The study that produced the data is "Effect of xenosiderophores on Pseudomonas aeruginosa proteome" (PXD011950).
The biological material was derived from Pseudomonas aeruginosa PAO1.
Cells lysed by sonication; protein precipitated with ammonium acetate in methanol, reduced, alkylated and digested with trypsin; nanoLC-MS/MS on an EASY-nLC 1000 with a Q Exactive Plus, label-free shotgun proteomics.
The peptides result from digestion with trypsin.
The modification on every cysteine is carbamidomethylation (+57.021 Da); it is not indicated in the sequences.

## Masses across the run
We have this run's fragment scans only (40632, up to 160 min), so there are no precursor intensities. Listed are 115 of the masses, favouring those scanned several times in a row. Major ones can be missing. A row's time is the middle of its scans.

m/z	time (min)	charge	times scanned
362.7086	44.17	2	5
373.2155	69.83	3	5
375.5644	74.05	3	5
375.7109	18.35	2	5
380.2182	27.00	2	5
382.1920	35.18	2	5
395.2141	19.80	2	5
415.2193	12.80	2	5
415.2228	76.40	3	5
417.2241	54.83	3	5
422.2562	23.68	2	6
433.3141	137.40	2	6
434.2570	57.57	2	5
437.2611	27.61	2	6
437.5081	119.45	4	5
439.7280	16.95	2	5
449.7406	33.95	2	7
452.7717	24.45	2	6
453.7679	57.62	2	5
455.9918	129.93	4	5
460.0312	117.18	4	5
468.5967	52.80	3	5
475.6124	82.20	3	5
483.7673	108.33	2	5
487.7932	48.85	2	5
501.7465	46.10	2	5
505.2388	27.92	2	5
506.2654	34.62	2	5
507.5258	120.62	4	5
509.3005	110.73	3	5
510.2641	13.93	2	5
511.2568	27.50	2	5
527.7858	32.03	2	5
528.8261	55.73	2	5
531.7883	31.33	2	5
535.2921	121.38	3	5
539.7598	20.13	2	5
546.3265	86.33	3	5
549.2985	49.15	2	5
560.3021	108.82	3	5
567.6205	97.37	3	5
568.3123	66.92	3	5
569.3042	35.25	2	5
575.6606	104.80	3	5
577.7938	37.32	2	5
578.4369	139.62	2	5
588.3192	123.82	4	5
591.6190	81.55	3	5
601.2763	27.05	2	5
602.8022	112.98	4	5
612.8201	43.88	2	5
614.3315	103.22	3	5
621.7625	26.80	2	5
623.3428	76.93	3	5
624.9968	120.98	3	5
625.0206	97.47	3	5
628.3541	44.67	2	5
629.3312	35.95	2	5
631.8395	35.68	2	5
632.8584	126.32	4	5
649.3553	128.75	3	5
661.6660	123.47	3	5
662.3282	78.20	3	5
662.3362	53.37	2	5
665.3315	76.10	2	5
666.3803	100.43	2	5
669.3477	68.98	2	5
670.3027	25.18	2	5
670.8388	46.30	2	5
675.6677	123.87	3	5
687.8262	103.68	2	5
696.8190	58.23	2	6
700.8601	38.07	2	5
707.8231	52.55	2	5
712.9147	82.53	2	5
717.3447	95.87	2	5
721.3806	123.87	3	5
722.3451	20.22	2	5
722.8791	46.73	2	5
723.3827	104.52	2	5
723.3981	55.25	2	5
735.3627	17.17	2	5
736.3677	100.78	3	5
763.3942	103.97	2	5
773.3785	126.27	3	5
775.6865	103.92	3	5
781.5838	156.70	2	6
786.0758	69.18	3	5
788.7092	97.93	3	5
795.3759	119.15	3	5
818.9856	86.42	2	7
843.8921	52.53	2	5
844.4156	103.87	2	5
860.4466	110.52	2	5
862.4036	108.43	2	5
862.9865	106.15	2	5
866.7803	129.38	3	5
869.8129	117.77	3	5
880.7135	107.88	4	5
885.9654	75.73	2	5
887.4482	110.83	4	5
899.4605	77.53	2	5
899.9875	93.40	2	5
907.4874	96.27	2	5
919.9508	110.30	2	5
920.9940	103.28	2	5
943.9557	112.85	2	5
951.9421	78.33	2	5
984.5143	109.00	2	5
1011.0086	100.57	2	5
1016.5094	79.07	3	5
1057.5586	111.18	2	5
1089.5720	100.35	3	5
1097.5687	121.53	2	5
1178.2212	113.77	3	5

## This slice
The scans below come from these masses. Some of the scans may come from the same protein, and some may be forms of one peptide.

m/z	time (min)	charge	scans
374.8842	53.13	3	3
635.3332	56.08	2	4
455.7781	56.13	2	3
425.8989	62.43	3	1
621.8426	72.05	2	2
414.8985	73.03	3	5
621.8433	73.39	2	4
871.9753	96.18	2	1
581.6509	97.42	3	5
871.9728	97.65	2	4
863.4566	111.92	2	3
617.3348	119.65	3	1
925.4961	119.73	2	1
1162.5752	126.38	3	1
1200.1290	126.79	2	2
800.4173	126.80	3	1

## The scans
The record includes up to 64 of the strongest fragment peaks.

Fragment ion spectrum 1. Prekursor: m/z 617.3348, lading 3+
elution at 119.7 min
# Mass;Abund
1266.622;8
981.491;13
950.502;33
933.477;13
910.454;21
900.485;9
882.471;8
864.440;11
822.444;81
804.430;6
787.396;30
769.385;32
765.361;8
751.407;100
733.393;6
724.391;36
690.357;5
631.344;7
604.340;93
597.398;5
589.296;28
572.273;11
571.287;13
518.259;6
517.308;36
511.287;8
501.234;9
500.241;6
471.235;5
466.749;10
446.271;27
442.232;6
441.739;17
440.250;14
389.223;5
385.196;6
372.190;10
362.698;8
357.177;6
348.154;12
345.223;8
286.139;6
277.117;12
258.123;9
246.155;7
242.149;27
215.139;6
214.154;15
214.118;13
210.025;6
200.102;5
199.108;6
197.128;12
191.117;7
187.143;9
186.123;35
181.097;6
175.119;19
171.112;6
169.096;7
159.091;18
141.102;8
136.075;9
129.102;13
Sequences that fit: {"QLFEAPTLQAFSATVAR": 0.99}
From: PvdL (pvdL, Q9I157)
What each peak is:
mz,ion
141.102,int AP-CO
169.096,int AP
171.112,int VA
175.119,y1
181.097,int PT-H2O
187.143,int TL-CO
197.128,int TL-H2O
199.108,int PT
200.102,int QA
214.154,a2
215.139,int TL
242.149,b2
246.155,y2
277.117,int FE
345.223,y3
348.154,int FEA
372.190,b3-NH3
440.250,int PTLQ
446.271,y4
466.749,y9-H2O²⁺
501.234,b4-NH3
511.287,int PTLQA
517.308,y5
518.259,b4
571.287,b5-H2O
572.273,b5-NH3
589.296,b5
604.340,y6
631.344,y12²⁺
733.393,y7-H2O
751.407,y7
769.385,b7-H2O
787.396,b7
804.430,y8-H2O
822.444,y8
882.471,b8-H2O
900.485,b8
933.477,y9-NH3
950.502,y9

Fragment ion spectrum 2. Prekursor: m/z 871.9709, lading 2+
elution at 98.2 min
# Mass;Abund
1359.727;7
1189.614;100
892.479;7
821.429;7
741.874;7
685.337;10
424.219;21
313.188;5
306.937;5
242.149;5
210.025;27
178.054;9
Sequences that fit: {"QLAAGLPAEAPMAHLPR": 0.90}
From: PvdL (pvdL, Q9I157)
What each peak is:
mz,ion
242.149,b2
313.188,b3
424.219,b5-NH3
892.479,y8
1189.614,y11
1359.727,y13

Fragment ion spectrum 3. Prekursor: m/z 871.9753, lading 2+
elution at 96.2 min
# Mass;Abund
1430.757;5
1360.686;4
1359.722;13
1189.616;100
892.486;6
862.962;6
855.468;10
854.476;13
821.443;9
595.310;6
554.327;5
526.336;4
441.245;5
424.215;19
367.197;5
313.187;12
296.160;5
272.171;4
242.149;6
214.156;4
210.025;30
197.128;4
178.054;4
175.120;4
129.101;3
Same precursor as scan 2, but 2 min earlier. Shared peaks include that scan's b2, b3, y8, y11 and y13.
Sequences that fit: {"QLAAGLPAEAPMAHLPR": 0.99}
From: PvdL (pvdL, Q9I157)
What each peak is:
mz,ion
175.120,y1
214.156,a2
242.149,b2
272.171,y2
296.160,b3-NH3
313.187,b3
367.197,b4-NH3
424.215,b5-NH3
441.245,b5
526.336,a6
554.327,b6
595.310,y11²⁺
821.443,y7
862.962,precursor-H2O²⁺
892.486,y8
1189.616,y11
1359.722,y13
1430.757,y14

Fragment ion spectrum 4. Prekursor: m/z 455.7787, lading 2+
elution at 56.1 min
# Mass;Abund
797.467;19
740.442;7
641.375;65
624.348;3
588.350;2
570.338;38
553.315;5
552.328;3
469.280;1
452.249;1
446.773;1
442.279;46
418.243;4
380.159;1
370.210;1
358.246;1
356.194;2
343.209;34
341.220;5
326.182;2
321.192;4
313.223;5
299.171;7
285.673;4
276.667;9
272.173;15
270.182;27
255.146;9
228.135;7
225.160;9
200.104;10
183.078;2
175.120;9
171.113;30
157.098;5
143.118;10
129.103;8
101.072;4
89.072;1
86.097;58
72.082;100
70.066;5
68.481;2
Sequences that fit: {"LGVAQVAPR": 0.99}
From: PvdL (pvdL, Q9I157)
What each peak is:
mz,ion
70.066,immonium P
72.082,immonium V
86.097,immonium L/I
101.072,immonium Q
129.103,int GV-CO
143.118,a2
157.098,int GV
171.113,b2
175.120,y1
200.104,int AQ
228.135,int QV
255.146,y2-NH3
270.182,b3
272.173,y2
285.673,y5²⁺
299.171,int VAQ
313.223,a4
321.192,y6²⁺
326.182,y3-NH3
341.220,b4
343.209,y3
356.194,int GVAQ
370.210,int AQVA
442.279,y4
446.773,precursor-H2O²⁺
452.249,b5-NH3
469.280,b5
553.315,y5-NH3
570.338,y5
624.348,y6-NH3
641.375,y6
740.442,y7
797.467,y8

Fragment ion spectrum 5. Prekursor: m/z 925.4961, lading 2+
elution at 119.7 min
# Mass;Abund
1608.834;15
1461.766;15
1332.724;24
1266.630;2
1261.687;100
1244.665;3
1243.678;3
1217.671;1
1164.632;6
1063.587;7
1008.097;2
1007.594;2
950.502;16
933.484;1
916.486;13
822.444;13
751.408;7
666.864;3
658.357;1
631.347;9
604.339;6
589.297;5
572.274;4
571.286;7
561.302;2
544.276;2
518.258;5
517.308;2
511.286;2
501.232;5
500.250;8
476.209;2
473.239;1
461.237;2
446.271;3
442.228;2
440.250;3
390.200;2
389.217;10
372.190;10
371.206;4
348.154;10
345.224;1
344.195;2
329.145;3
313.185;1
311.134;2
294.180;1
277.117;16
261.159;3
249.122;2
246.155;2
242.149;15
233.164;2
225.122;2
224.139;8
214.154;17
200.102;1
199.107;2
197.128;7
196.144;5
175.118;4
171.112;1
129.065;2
Same neutral mass as scan 1, at another charge and at about the same time. The peaks in common include scan 1's y3, y4, y5, y6, y7, y8, y9 and y12²⁺.
Sequences that fit: {"QLFEAPTLQAFSATVAR": 0.99}
From: PvdL (pvdL, Q9I157)
What each peak is:
mz,ion
171.112,int VA
175.118,y1
199.107,int PT
200.102,int QA
214.154,a2
224.139,b2-H2O
225.122,b2-NH3
233.164,int LF-CO
242.149,b2
246.155,y2
249.122,int FE-CO
261.159,int LF
277.117,int FE
313.185,int LQA
345.224,y3
348.154,int FEA
371.206,b3-H2O
372.190,b3-NH3
389.217,b3
390.200,int LFE
440.250,int PTLQ
446.271,y4
461.237,int LFEA
500.250,b4-H2O
501.232,b4-NH3
511.286,int PTLQA
517.308,y5
518.258,b4
561.302,a5
571.286,b5-H2O
572.274,b5-NH3
589.297,b5
604.339,y6
631.347,y12²⁺
658.357,y13-NH3²⁺
666.864,y13²⁺
751.408,y7
822.444,y8
916.486,precursor-H2O²⁺
933.484,y9-NH3
950.502,y9
1063.587,y10
1164.632,y11
1243.678,y12-H2O
1244.665,y12-NH3
1261.687,y12
1332.724,y13
1461.766,y14
1608.834,y15

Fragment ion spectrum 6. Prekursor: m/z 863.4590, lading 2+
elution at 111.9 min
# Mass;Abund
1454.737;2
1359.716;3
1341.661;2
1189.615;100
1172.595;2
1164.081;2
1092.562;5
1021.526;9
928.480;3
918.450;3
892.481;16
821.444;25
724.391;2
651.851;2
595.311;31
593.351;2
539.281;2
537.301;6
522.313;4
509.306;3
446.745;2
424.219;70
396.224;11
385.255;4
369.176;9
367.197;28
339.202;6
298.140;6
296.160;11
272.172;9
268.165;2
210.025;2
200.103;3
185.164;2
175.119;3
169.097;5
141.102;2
Relative to scan 2, the neutral mass is about 17.02 Da lighter. Shared peaks include that scan's y8, y11 and y13. Moved by the same mass: scan 2's b3 to 296.160.
Sequences that fit: {"[-17.0265]-QLAAGLPAEAPMAHLPR": 0.99}
From: PvdL (pvdL, Q9I157)
What each peak is:
mz,ion
141.102,int PA-CO
169.097,int PA
175.119,y1
200.103,int AAG
268.165,a3
272.172,y2
296.160,b3
298.140,int PAE
339.202,a4
367.197,b4
369.176,int PAEA
385.255,y3
396.224,a5
424.219,b5
446.745,y8²⁺
509.306,a6
522.313,y4
537.301,b6
593.351,y5
595.311,y11²⁺
651.851,y12²⁺
724.391,y6
821.444,y7
892.481,y8
1021.526,y9
1092.562,y10
1172.595,y11-NH3
1189.615,y11
1341.661,b14
1359.716,y13
1454.737,b15

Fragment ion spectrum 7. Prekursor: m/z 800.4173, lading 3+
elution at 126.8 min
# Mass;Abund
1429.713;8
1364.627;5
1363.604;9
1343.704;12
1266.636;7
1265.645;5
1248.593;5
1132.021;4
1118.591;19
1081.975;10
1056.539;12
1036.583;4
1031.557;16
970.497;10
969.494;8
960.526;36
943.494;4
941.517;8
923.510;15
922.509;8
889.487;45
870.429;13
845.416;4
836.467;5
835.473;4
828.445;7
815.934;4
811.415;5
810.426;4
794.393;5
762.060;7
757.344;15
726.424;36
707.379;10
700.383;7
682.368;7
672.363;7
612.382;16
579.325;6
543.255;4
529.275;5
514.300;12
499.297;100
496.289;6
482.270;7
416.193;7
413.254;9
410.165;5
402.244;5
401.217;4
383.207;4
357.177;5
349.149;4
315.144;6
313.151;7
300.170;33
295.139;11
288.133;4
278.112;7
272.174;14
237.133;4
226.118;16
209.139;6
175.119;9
Sequences that fit: {"LWLTWQIDPQSAAYNIPGGLR": 0.90}
From: PvdL (pvdL, Q9I157)
What each peak is:
mz,ion
175.119,y1
226.118,int PQ
272.174,a2
278.112,int YN
288.133,int TW
295.139,int PQS-H2O
300.170,b2
313.151,int PQS
315.144,int WQ
349.149,int AYN
357.177,int QID
383.207,int WLT-H2O
401.217,int WLT
402.244,y4
413.254,b3
416.193,int TWQ
482.270,y5-NH3
496.289,b4-H2O
499.297,y5
514.300,b4
529.275,int LTWQ
543.255,int WQID
612.382,y6
682.368,b5-H2O
700.383,b5
726.424,y7
810.426,b6-H2O
811.415,b6-NH3
828.445,b6
889.487,y8
923.510,b7-H2O
941.517,b7
960.526,y9
1031.557,y10
1056.539,b8
1118.591,y11
1343.704,y13
Probably mixed in: DRGEDALIVYDDLSKQAVAYR, 3+, precursor 799.74. Ions: y5 579.325, y6 707.379, b7 757.344, y7 835.473, b8 870.429, y8 922.509, b9 969.494, y11 1265.645

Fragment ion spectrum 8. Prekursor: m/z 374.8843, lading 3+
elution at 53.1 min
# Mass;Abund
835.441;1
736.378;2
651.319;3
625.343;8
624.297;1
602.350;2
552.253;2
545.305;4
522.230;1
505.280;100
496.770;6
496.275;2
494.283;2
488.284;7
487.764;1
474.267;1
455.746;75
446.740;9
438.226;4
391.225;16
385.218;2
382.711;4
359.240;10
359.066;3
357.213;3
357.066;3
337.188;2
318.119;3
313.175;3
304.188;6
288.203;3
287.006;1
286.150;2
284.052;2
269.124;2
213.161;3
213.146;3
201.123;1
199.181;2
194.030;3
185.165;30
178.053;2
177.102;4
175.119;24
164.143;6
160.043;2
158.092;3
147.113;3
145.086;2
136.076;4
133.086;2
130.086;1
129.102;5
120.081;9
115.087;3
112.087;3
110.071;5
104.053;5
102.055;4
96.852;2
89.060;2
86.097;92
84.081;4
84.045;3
Sequences that fit: {"LVERHEALR": 0.99}
From: PvdL (pvdL, Q9I157)
What each peak is:
mz,ion
84.045,immonium E-H2O
86.097,immonium L/I
102.055,immonium E
110.071,immonium H
112.087,immonium R-NH3
158.092,y1-NH3
175.119,y1
185.165,a2
213.161,b2
286.150,int ER
288.203,y2
313.175,y5²⁺
337.188,y8³⁺
359.240,y3
382.711,b6²⁺
385.218,int VER
391.225,y6²⁺
446.740,y7-H2O²⁺
455.746,y7²⁺
488.284,y4
496.275,y8-H2O²⁺
496.770,y8-NH3²⁺
505.280,y8²⁺
552.253,int ERHE
625.343,y5
835.441,b7

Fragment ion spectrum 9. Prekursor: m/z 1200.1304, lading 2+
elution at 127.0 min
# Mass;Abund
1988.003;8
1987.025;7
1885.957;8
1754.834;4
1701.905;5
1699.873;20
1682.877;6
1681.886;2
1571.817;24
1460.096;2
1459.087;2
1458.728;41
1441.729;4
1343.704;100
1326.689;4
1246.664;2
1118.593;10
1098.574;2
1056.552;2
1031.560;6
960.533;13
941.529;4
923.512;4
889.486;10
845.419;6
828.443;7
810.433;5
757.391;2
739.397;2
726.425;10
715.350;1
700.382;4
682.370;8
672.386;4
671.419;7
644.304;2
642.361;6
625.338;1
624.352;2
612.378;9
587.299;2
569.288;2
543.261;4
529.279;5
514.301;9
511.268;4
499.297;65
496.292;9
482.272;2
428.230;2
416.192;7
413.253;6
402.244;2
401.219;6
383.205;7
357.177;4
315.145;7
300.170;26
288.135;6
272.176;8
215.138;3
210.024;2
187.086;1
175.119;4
Same neutral mass as scan 7, at another charge and at about the same time. Shared peaks include scan 7's y5, y6, y7, y8, y9, y10, y11 and y13.
Sequences that fit: {"LWLTWQIDPQSAAYNIPGGLR": 0.99}
From: PvdL (pvdL, Q9I157)
What each peak is:
mz,ion
175.119,y1
215.138,int LT
272.176,a2
288.135,int TW
300.170,b2
315.145,int WQ
357.177,int QID
383.205,int WLT-H2O
401.219,int WLT
402.244,y4
413.253,b3
416.192,int TWQ
428.230,int WQI
482.272,y5-NH3
496.292,b4-H2O
499.297,y5
514.301,b4
529.279,int LTWQ
587.299,int WLTW
612.378,y6
672.386,a5
682.370,b5-H2O
700.382,b5
726.425,y7
810.433,b6-H2O
828.443,b6
889.486,y8
923.512,b7-H2O
941.529,b7
960.533,y9
1031.560,y10
1056.552,b8
1118.593,y11
1246.664,y12
1326.689,y13-NH3
1343.704,y13
1458.728,y14
1571.817,y15
1699.873,y16
1885.957,y17

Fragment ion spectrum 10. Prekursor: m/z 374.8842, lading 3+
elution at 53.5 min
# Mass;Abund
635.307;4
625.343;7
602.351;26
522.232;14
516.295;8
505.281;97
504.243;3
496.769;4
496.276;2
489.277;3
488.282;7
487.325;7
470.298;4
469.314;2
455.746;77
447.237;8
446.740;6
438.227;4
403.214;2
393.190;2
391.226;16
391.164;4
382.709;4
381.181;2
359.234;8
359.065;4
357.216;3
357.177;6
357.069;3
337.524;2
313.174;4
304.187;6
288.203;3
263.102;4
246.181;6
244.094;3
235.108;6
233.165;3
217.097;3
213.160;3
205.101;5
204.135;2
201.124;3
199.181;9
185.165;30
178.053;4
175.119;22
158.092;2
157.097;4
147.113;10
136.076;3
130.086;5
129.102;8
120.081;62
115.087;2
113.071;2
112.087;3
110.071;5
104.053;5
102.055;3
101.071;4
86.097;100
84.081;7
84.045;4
The same precursor as scan 8 and at about the same time. Shared peaks include scan 8's y1, y2, y4, y5, y5²⁺, y6²⁺, y7²⁺ and y8²⁺.
Sequences that fit: {"LVERHEALR": 0.99}
From: PvdL (pvdL, Q9I157)
What each peak is:
mz,ion
84.045,immonium E-H2O
86.097,immonium L/I
102.055,immonium E
110.071,immonium H
112.087,immonium R-NH3
158.092,y1-NH3
175.119,y1
185.165,a2
213.160,b2
288.203,y2
313.174,y5²⁺
382.709,b6²⁺
391.226,y6²⁺
446.740,y7-H2O²⁺
447.237,y7-NH3²⁺
455.746,y7²⁺
488.282,y4
496.276,y8-H2O²⁺
496.769,y8-NH3²⁺
505.281,y8²⁺
625.343,y5

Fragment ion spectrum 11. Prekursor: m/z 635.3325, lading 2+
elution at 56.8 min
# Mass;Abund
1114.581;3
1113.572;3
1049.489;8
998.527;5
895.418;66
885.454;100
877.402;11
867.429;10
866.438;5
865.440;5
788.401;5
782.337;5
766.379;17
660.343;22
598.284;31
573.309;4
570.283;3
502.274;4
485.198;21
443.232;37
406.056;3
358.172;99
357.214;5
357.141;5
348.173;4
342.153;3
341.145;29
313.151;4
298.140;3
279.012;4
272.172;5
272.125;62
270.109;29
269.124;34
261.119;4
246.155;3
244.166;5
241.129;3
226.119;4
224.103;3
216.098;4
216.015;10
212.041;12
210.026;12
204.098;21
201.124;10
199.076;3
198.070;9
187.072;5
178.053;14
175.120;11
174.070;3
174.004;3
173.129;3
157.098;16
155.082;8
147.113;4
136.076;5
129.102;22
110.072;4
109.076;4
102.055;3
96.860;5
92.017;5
Sequences that fit: {"GVDLPQSAAQQR": 0.99}
From: PvdL (pvdL, Q9I157)
What each peak is:
mz,ion
129.102,a2
157.098,b2
175.120,y1
272.125,b3
313.151,int PQS
358.172,int QSAA
443.232,y8²⁺
502.274,y4
573.309,y5
660.343,y6
788.401,y7
885.454,y8
1113.572,y10
1114.581,y10 isotope

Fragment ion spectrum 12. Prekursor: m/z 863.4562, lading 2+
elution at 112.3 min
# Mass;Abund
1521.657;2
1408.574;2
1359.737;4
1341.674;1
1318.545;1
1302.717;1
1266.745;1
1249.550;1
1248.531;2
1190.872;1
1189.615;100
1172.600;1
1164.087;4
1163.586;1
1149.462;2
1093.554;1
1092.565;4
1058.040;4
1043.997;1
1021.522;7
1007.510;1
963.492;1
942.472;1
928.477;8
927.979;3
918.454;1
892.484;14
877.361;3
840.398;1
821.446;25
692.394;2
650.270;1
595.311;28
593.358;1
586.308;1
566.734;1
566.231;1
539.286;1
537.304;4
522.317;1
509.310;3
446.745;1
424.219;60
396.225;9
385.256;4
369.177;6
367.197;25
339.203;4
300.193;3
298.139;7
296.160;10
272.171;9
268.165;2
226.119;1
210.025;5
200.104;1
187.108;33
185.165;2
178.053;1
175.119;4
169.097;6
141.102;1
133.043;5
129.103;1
Same precursor as scan 6 and at about the same time. Recurring here: that scan's y7, y8, y8²⁺, y9, y10, y11, y11²⁺ and y13.
Sequences that fit: {"[-17.0265]-QLAAGLPAEAPMAHLPR": 0.99}
From: PvdL (pvdL, Q9I157)
What each peak is:
mz,ion
141.102,int PA-CO
169.097,int PA
175.119,y1
200.104,int AAG
268.165,a3
272.171,y2
296.160,b3
298.139,int PAE
339.203,a4
367.197,b4
369.177,int PAEA
385.256,y3
396.225,a5
424.219,b5
446.745,y8²⁺
509.310,a6
522.317,y4
537.304,b6
586.308,y11-H2O²⁺
593.358,y5
595.311,y11²⁺
821.446,y7
892.484,y8
1021.522,y9
1092.565,y10
1172.600,y11-NH3
1189.615,y11
1341.674,b14
1359.737,y13

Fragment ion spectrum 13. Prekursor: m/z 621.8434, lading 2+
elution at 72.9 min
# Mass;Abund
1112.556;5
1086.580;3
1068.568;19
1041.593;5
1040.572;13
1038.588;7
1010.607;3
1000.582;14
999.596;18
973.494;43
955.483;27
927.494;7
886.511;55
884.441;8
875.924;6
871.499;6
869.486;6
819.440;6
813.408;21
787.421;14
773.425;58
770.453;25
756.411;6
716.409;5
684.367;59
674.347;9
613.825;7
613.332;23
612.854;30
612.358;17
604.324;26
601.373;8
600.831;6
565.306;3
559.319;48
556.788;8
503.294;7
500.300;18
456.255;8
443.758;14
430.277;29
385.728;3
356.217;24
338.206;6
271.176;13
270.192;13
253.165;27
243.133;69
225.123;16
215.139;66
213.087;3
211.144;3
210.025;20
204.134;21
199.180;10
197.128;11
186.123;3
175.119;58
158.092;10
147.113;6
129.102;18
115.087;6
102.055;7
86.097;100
Sequences that fit: {"LRGELDEAALR": 0.99}
From: PvdL (pvdL, Q9I157)
What each peak is:
mz,ion
86.097,immonium L/I
102.055,immonium E
158.092,y1-NH3
175.119,y1
215.139,int EL-CO
225.123,int EL-H2O
243.133,int EL
253.165,b2-NH3
270.192,b2
271.176,y2-NH3
430.277,y4
456.255,b4
556.788,y10-NH3²⁺
559.319,y5
565.306,y10²⁺
613.332,precursor-NH3²⁺
674.347,y6
684.367,b6
813.408,b7
884.441,b8
927.494,a9
955.483,b9
973.494,y9
1040.572,a10
1068.568,b10

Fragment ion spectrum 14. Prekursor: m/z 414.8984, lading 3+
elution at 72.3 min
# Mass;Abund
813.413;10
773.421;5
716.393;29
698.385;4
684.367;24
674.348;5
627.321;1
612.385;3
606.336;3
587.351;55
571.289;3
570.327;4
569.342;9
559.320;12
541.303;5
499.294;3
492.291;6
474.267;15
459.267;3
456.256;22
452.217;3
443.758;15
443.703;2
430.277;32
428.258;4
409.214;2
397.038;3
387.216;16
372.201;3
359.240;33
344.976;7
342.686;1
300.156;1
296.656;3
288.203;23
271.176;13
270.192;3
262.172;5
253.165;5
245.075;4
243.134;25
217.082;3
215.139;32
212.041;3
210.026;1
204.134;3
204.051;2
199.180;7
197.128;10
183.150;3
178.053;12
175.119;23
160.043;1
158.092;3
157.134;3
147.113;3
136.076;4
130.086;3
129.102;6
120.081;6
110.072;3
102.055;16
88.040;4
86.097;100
Same neutral mass as scan 13, in a different charge state. Recurring here: that scan's b2, b4, b6, b7, y1, y4, y5 and y6.
Sequences that fit: {"LRGELDEAALR": 0.99}
From: PvdL (pvdL, Q9I157)
What each peak is:
mz,ion
86.097,immonium L/I
88.040,immonium D
102.055,immonium E
158.092,y1-NH3
175.119,y1
215.139,int EL-CO
217.082,int DE-CO
243.134,int EL
245.075,int DE
253.165,b2-NH3
270.192,b2
271.176,y2-NH3
288.203,y2
300.156,int GEL
342.686,b6²⁺
359.240,y3
428.258,a4
430.277,y4
456.256,b4
559.320,y5
569.342,b5
674.348,y6
684.367,b6
813.413,b7

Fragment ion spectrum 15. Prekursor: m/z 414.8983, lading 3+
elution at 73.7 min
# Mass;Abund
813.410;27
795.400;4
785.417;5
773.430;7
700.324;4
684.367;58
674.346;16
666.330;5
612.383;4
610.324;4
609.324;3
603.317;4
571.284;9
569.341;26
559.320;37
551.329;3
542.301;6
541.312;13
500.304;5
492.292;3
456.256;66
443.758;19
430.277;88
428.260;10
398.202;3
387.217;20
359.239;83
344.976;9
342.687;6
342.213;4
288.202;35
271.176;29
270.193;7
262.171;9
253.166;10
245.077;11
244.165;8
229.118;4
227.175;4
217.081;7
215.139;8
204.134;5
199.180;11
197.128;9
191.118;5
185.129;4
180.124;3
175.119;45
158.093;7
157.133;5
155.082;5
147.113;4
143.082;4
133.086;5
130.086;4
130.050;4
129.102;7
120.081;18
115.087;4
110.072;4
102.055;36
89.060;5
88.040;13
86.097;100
Same precursor as scan 14. The peaks in common include scan 14's b6²⁺, b7, y1, y2, y3, y4, y5 and y6.
Sequences that fit: {"LRGELDEAALR": 0.99}
From: PvdL (pvdL, Q9I157)
What each peak is:
mz,ion
86.097,immonium L/I
88.040,immonium D
102.055,immonium E
115.087,int AA-CO
143.082,int AA
157.133,int AL-CO
158.093,y1-NH3
175.119,y1
180.124,y3²⁺
185.129,int AL
217.081,int DE-CO
229.118,int LD
245.077,int DE
253.166,b2-NH3
270.193,b2
271.176,y2-NH3
288.202,y2
342.213,y3-NH3
342.687,b6²⁺
359.239,y3
398.202,b7-H2O²⁺
428.260,a4
430.277,y4
456.256,b4
541.312,y5-H2O
551.329,b5-H2O
559.320,y5
569.341,b5
674.346,y6
684.367,b6
785.417,a7
795.400,b7-H2O
813.410,b7

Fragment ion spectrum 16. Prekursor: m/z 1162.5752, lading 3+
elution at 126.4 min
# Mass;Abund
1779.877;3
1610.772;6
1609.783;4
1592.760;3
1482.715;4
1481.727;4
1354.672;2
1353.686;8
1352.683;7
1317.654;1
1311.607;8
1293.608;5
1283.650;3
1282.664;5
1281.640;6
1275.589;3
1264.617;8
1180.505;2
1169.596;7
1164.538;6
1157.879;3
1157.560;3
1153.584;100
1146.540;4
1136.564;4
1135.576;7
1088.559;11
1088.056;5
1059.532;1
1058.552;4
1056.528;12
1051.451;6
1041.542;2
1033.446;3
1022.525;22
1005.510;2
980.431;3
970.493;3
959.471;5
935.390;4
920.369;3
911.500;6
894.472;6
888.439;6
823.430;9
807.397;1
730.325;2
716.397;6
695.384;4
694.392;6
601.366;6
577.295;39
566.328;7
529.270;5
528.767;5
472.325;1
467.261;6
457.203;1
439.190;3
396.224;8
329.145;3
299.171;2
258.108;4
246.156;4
Sequences that fit: {"LEDGSLDSYALFPGLQAVQEAQPPAGDDELLAR": 0.99}
From: PvdL (pvdL, Q9I157)
What each peak is:
mz,ion
246.156,y2
258.108,int QE
299.171,int GLQ
329.145,int QEA
396.224,int PGLQ
457.203,int QEAQ
467.261,int PGLQA
472.325,y4
528.767,y10²⁺
529.270,y10²⁺ isotope
566.328,int PGLQAV
577.295,y11²⁺
601.366,y5
716.397,y6
730.325,b7
888.439,y8
959.471,y9
980.431,b9
1033.446,b10-H2O
1051.451,b10
1056.528,y10
1088.056,y21²⁺
1088.559,y21²⁺ isotope
1135.576,y11-H2O
1136.564,y11-NH3
1146.540,b11-H2O
1153.584,y11
1164.538,b11
1264.617,y12-NH3
1281.640,y12
1293.608,b12-H2O
1311.607,b12
1352.683,y13
1353.686,y13 isotope
1481.727,y14
1592.760,y15-NH3
1609.783,y15
1779.877,y17

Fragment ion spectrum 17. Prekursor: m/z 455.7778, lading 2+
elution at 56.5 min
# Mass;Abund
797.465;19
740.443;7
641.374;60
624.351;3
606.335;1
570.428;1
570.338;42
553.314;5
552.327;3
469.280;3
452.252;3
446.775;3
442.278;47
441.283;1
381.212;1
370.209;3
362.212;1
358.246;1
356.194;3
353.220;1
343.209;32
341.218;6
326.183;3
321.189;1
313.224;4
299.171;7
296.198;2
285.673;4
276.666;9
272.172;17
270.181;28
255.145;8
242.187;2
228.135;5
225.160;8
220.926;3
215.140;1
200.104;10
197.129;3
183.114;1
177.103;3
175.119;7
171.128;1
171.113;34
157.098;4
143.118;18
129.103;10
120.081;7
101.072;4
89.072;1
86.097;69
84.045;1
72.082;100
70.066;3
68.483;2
Same precursor as scan 4 and at about the same time. Shared peaks include scan 4's y3, y4, y5, y5²⁺, y6, y6²⁺, y7 and y8.
Sequences that fit: {"LGVAQVAPR": 0.99}
From: PvdL (pvdL, Q9I157)
What each peak is:
mz,ion
70.066,immonium P
72.082,immonium V
84.045,immonium Q-NH3
86.097,immonium L/I
101.072,immonium Q
129.103,int GV-CO
143.118,a2
157.098,int GV
171.113,b2
175.119,y1
200.104,int AQ
228.135,int QV
242.187,a3
255.145,y2-NH3
270.181,b3
272.172,y2
285.673,y5²⁺
299.171,int VAQ
313.224,a4
321.189,y6²⁺
326.183,y3-NH3
341.218,b4
343.209,y3
356.194,int GVAQ
362.212,y7-NH3²⁺
370.209,int AQVA
441.283,a5
442.278,y4
446.775,precursor-H2O²⁺
452.252,b5-NH3
469.280,b5
553.314,y5-NH3
570.338,y5
624.351,y6-NH3
641.374,y6
740.443,y7
797.465,y8

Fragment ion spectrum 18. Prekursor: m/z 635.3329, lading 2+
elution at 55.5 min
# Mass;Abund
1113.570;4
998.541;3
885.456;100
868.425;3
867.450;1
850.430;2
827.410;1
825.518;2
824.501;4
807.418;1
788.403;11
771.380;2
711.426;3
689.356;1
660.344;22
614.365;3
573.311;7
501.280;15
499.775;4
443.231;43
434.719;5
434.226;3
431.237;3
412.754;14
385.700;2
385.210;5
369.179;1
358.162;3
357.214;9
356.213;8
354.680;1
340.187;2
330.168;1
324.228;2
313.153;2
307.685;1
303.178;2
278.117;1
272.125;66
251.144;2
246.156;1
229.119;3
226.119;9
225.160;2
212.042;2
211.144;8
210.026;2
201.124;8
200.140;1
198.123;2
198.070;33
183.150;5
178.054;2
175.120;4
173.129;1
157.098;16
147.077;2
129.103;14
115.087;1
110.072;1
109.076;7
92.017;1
Same precursor as scan 11. Recurring here: that scan's b3, y1, y5, y6, y7, y8, y8²⁺ and y10.
Sequences that fit: {"GVDLPQSAAQQR": 0.99}
From: PvdL (pvdL, Q9I157)
What each peak is:
mz,ion
129.103,a2
157.098,b2
175.120,y1
183.150,int LP-CO
198.123,int PQ-CO
201.124,int DL-CO
211.144,int LP
226.119,int PQ
229.119,int DL
272.125,b3
303.178,y2
313.153,int PQS
357.214,a4
385.210,b4
385.700,y7-H2O²⁺
431.237,y3
434.226,y8-H2O²⁺
434.719,y8-NH3²⁺
443.231,y8²⁺
499.775,y9²⁺
573.311,y5
660.344,y6
771.380,y7-NH3
788.403,y7
867.450,y8-H2O
868.425,y8-NH3
885.456,y8
998.541,y9
1113.570,y10

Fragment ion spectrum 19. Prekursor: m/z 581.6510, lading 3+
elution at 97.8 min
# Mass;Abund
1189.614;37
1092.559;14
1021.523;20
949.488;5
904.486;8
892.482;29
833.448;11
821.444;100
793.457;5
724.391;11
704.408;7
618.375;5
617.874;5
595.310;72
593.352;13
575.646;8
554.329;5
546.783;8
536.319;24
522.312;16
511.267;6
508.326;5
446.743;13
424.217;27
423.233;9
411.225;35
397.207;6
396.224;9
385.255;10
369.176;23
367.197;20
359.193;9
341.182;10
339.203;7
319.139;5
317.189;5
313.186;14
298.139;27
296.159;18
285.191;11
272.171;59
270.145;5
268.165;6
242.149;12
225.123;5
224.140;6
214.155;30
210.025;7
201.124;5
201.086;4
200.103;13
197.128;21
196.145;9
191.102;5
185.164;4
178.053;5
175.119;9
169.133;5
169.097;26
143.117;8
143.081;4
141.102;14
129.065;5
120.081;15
Same neutral mass as scan 2, at another charge and at about the same time. Shared peaks include that scan's b2, b3, y8 and y11.
Sequences that fit: {"QLAAGLPAEAPMAHLPR": 0.99}
From: PvdL (pvdL, Q9I157)
What each peak is:
mz,ion
129.065,int AG
141.102,int PA-CO
143.081,int AA
169.097,int PA
175.119,y1
200.103,int AAG
201.086,int AE
214.155,a2
224.140,b2-H2O
225.123,b2-NH3
242.149,b2
268.165,int GLP
272.171,y2
285.191,a3
296.159,b3-NH3
298.139,int PAE
313.186,b3
339.203,int AGLP
367.197,b4-NH3
369.176,int PAEA
385.255,y3
411.225,y7²⁺
423.233,b5-H2O
424.217,b5-NH3
446.743,y8²⁺
511.267,y9²⁺
522.312,y4
536.319,b6-H2O
546.783,y10²⁺
554.329,b6
575.646,precursor-H2O³⁺
593.352,y5
595.310,y11²⁺
704.408,b8-H2O
724.391,y6
821.444,y7
833.448,b9-H2O
892.482,y8
904.486,b10-H2O
1021.523,y9
1092.559,y10
1189.614,y11

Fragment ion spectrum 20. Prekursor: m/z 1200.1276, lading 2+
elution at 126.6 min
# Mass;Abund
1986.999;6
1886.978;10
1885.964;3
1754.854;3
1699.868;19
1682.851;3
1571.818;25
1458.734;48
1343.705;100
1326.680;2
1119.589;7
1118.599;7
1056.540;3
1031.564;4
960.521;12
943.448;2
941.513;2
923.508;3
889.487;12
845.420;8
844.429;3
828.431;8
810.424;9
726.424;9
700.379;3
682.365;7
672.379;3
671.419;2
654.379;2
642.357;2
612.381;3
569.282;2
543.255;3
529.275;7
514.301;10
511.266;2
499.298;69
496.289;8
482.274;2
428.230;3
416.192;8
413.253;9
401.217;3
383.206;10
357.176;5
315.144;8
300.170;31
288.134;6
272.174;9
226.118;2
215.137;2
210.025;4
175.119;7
The same precursor as scan 9 and at about the same time. The peaks in common include that scan's y9, y10, y11, y13, y14, y15, y16 and y17.
Sequences that fit: {"LWLTWQIDPQSAAYNIPGGLR": 0.99}
From: PvdL (pvdL, Q9I157)
What each peak is:
mz,ion
175.119,y1
215.137,int LT
226.118,int PQ
272.174,a2
288.134,int TW
300.170,b2
315.144,int WQ
357.176,int QID
383.206,int WLT-H2O
401.217,int WLT
413.253,b3
416.192,int TWQ
428.230,int WQI
482.274,y5-NH3
496.289,b4-H2O
499.298,y5
514.301,b4
529.275,int LTWQ
543.255,int WQID
612.381,y6
682.365,b5-H2O
700.379,b5
726.424,y7
810.424,b6-H2O
828.431,b6
889.487,y8
923.508,b7-H2O
941.513,b7
960.521,y9
1031.564,y10
1056.540,b8
1118.599,y11
1326.680,y13-NH3
1343.705,y13
1458.734,y14
1571.818,y15
1682.851,y16-NH3
1699.868,y16
1885.964,y17
1986.999,y18

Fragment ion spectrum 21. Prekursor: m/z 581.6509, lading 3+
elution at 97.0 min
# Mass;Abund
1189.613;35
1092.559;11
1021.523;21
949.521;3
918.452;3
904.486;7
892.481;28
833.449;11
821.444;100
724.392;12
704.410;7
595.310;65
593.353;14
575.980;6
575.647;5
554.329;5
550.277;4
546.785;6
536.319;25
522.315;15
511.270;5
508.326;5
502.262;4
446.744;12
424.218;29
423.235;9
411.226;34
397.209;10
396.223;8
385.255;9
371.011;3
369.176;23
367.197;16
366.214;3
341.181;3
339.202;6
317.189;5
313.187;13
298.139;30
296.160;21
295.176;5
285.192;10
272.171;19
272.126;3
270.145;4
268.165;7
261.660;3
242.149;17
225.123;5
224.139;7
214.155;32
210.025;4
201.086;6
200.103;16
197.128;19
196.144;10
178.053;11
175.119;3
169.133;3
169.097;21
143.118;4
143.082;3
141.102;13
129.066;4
The same precursor as scan 19. Recurring here: scan 19's y8, y8²⁺, y9, y9²⁺, y10, y10²⁺, y11 and y11²⁺.
Sequences that fit: {"QLAAGLPAEAPMAHLPR": 0.99}
From: PvdL (pvdL, Q9I157)
What each peak is:
mz,ion
129.066,int AG
141.102,int PA-CO
143.082,int AA
169.097,int PA
175.119,y1
200.103,int AAG
201.086,int AE
214.155,a2
224.139,b2-H2O
225.123,b2-NH3
242.149,b2
261.660,y4²⁺
268.165,int GLP
272.126,int AEA
272.171,y2
285.192,a3
295.176,b3-H2O
296.160,b3-NH3
298.139,int PAE
313.187,b3
339.202,int AGLP
366.214,b4-H2O
367.197,b4-NH3
369.176,int PAEA
385.255,y3
411.226,y7²⁺
423.235,b5-H2O
424.218,b5-NH3
446.744,y8²⁺
502.262,y9-H2O²⁺
511.270,y9²⁺
522.315,y4
536.319,b6-H2O
546.785,y10²⁺
550.277,int PMAHL
554.329,b6
575.647,precursor-H2O³⁺
575.980,precursor-NH3³⁺
593.353,y5
595.310,y11²⁺
704.410,b8-H2O
724.392,y6
821.444,y7
833.449,b9-H2O
892.481,y8
904.486,b10-H2O
1021.523,y9
1092.559,y10
1189.613,y11

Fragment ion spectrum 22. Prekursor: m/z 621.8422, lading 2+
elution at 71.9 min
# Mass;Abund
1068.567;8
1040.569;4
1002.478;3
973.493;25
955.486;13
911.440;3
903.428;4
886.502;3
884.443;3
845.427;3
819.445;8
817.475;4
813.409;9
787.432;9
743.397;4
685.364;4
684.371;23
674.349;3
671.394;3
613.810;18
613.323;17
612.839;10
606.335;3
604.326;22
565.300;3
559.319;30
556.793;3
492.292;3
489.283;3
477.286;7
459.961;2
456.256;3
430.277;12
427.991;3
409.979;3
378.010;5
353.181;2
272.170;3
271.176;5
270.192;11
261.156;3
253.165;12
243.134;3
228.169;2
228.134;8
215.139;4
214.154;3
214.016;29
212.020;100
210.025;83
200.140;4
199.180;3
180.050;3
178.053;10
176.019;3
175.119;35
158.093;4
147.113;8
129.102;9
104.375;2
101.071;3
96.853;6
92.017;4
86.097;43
The same precursor as scan 13. Shared peaks include that scan's b9, b10, y1, y4, y5, y6, y9 and y10²⁺.
Sequences that fit: {"LRGELDEAALR": 0.99}
From: PvdL (pvdL, Q9I157)
What each peak is:
mz,ion
86.097,immonium L/I
158.093,y1-NH3
175.119,y1
215.139,int EL-CO
243.134,int EL
253.165,b2-NH3
270.192,b2
271.176,y2-NH3
430.277,y4
456.256,b4
556.793,y10-NH3²⁺
559.319,y5
565.300,y10²⁺
612.839,precursor-H2O²⁺
674.349,y6
684.371,b6
787.432,y7
813.409,b7
884.443,b8
955.486,b9
973.493,y9
1040.569,a10
1068.567,b10

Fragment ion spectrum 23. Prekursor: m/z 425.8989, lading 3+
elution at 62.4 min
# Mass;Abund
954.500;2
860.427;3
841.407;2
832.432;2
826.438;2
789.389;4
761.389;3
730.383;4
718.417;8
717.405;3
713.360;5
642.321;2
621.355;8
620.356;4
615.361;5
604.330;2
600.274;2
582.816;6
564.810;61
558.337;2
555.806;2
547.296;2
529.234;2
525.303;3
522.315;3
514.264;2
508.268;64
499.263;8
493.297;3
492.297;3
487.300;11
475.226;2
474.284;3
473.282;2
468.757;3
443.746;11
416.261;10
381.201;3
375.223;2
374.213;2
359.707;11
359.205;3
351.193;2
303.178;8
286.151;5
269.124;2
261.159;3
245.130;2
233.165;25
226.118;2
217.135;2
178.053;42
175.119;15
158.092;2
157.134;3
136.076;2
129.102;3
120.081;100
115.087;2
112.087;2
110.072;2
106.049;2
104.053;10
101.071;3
Sequences that fit: {"FLERDGAALQR": 0.99}
From: PvdL (pvdL, Q9I157)
What each peak is:
mz,ion
101.071,immonium Q
112.087,immonium R-NH3
120.081,immonium F
158.092,y1-NH3
175.119,y1
233.165,a2
261.159,b2
286.151,y2-NH3
303.178,y2
416.261,y3
443.746,y8²⁺
487.300,y4
499.263,y9-H2O²⁺
508.268,y9²⁺
514.264,int LERD
555.806,y10-H2O²⁺
558.337,y5
564.810,y10²⁺
615.361,y6
713.360,y7-NH3
730.383,y7
761.389,a7
789.389,b7
832.432,a8
860.427,b8
Probably mixed in: MPFVAQR, 2+, precursor 424.73. Ions: y3 374.213, y4 473.282, y5 620.356, y6 717.405

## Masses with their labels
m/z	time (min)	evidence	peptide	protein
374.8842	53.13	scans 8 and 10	LVERHEALR	pvdL
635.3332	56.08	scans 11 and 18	GVDLPQSAAQQR	pvdL
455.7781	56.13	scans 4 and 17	LGVAQVAPR	pvdL
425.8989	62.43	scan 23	FLERDGAALQR	pvdL
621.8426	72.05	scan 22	LRGELDEAALR	pvdL
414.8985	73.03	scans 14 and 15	LRGELDEAALR	pvdL
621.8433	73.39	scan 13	LRGELDEAALR	pvdL
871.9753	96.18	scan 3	QLAAGLPAEAPMAHLPR	pvdL
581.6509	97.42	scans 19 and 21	QLAAGLPAEAPMAHLPR	pvdL
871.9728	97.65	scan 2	QLAAGLPAEAPMAHLPR	pvdL
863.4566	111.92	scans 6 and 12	[-17.0265]-QLAAGLPAEAPMAHLPR	pvdL
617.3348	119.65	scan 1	QLFEAPTLQAFSATVAR	pvdL
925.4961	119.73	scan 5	QLFEAPTLQAFSATVAR	pvdL
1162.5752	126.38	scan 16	LEDGSLDSYALFPGLQAVQEAQPPAGDDELLAR	pvdL
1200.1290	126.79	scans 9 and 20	LWLTWQIDPQSAAYNIPGGLR	pvdL
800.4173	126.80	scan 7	LWLTWQIDPQSAAYNIPGGLR	pvdL

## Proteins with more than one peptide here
- Scans 1, 2, 3, 4, 5, 6, 7, 8, 9, 10, 11, 12, 13, 14, 15, 16, 17, 18, 19, 20, 21, 22 and 23: 9 peptides of PvdL (pvdL, Q9I157). These scans cover residues 557-589, 598-606, 638-715, 721-729 and 732-742 of its 4342 residues.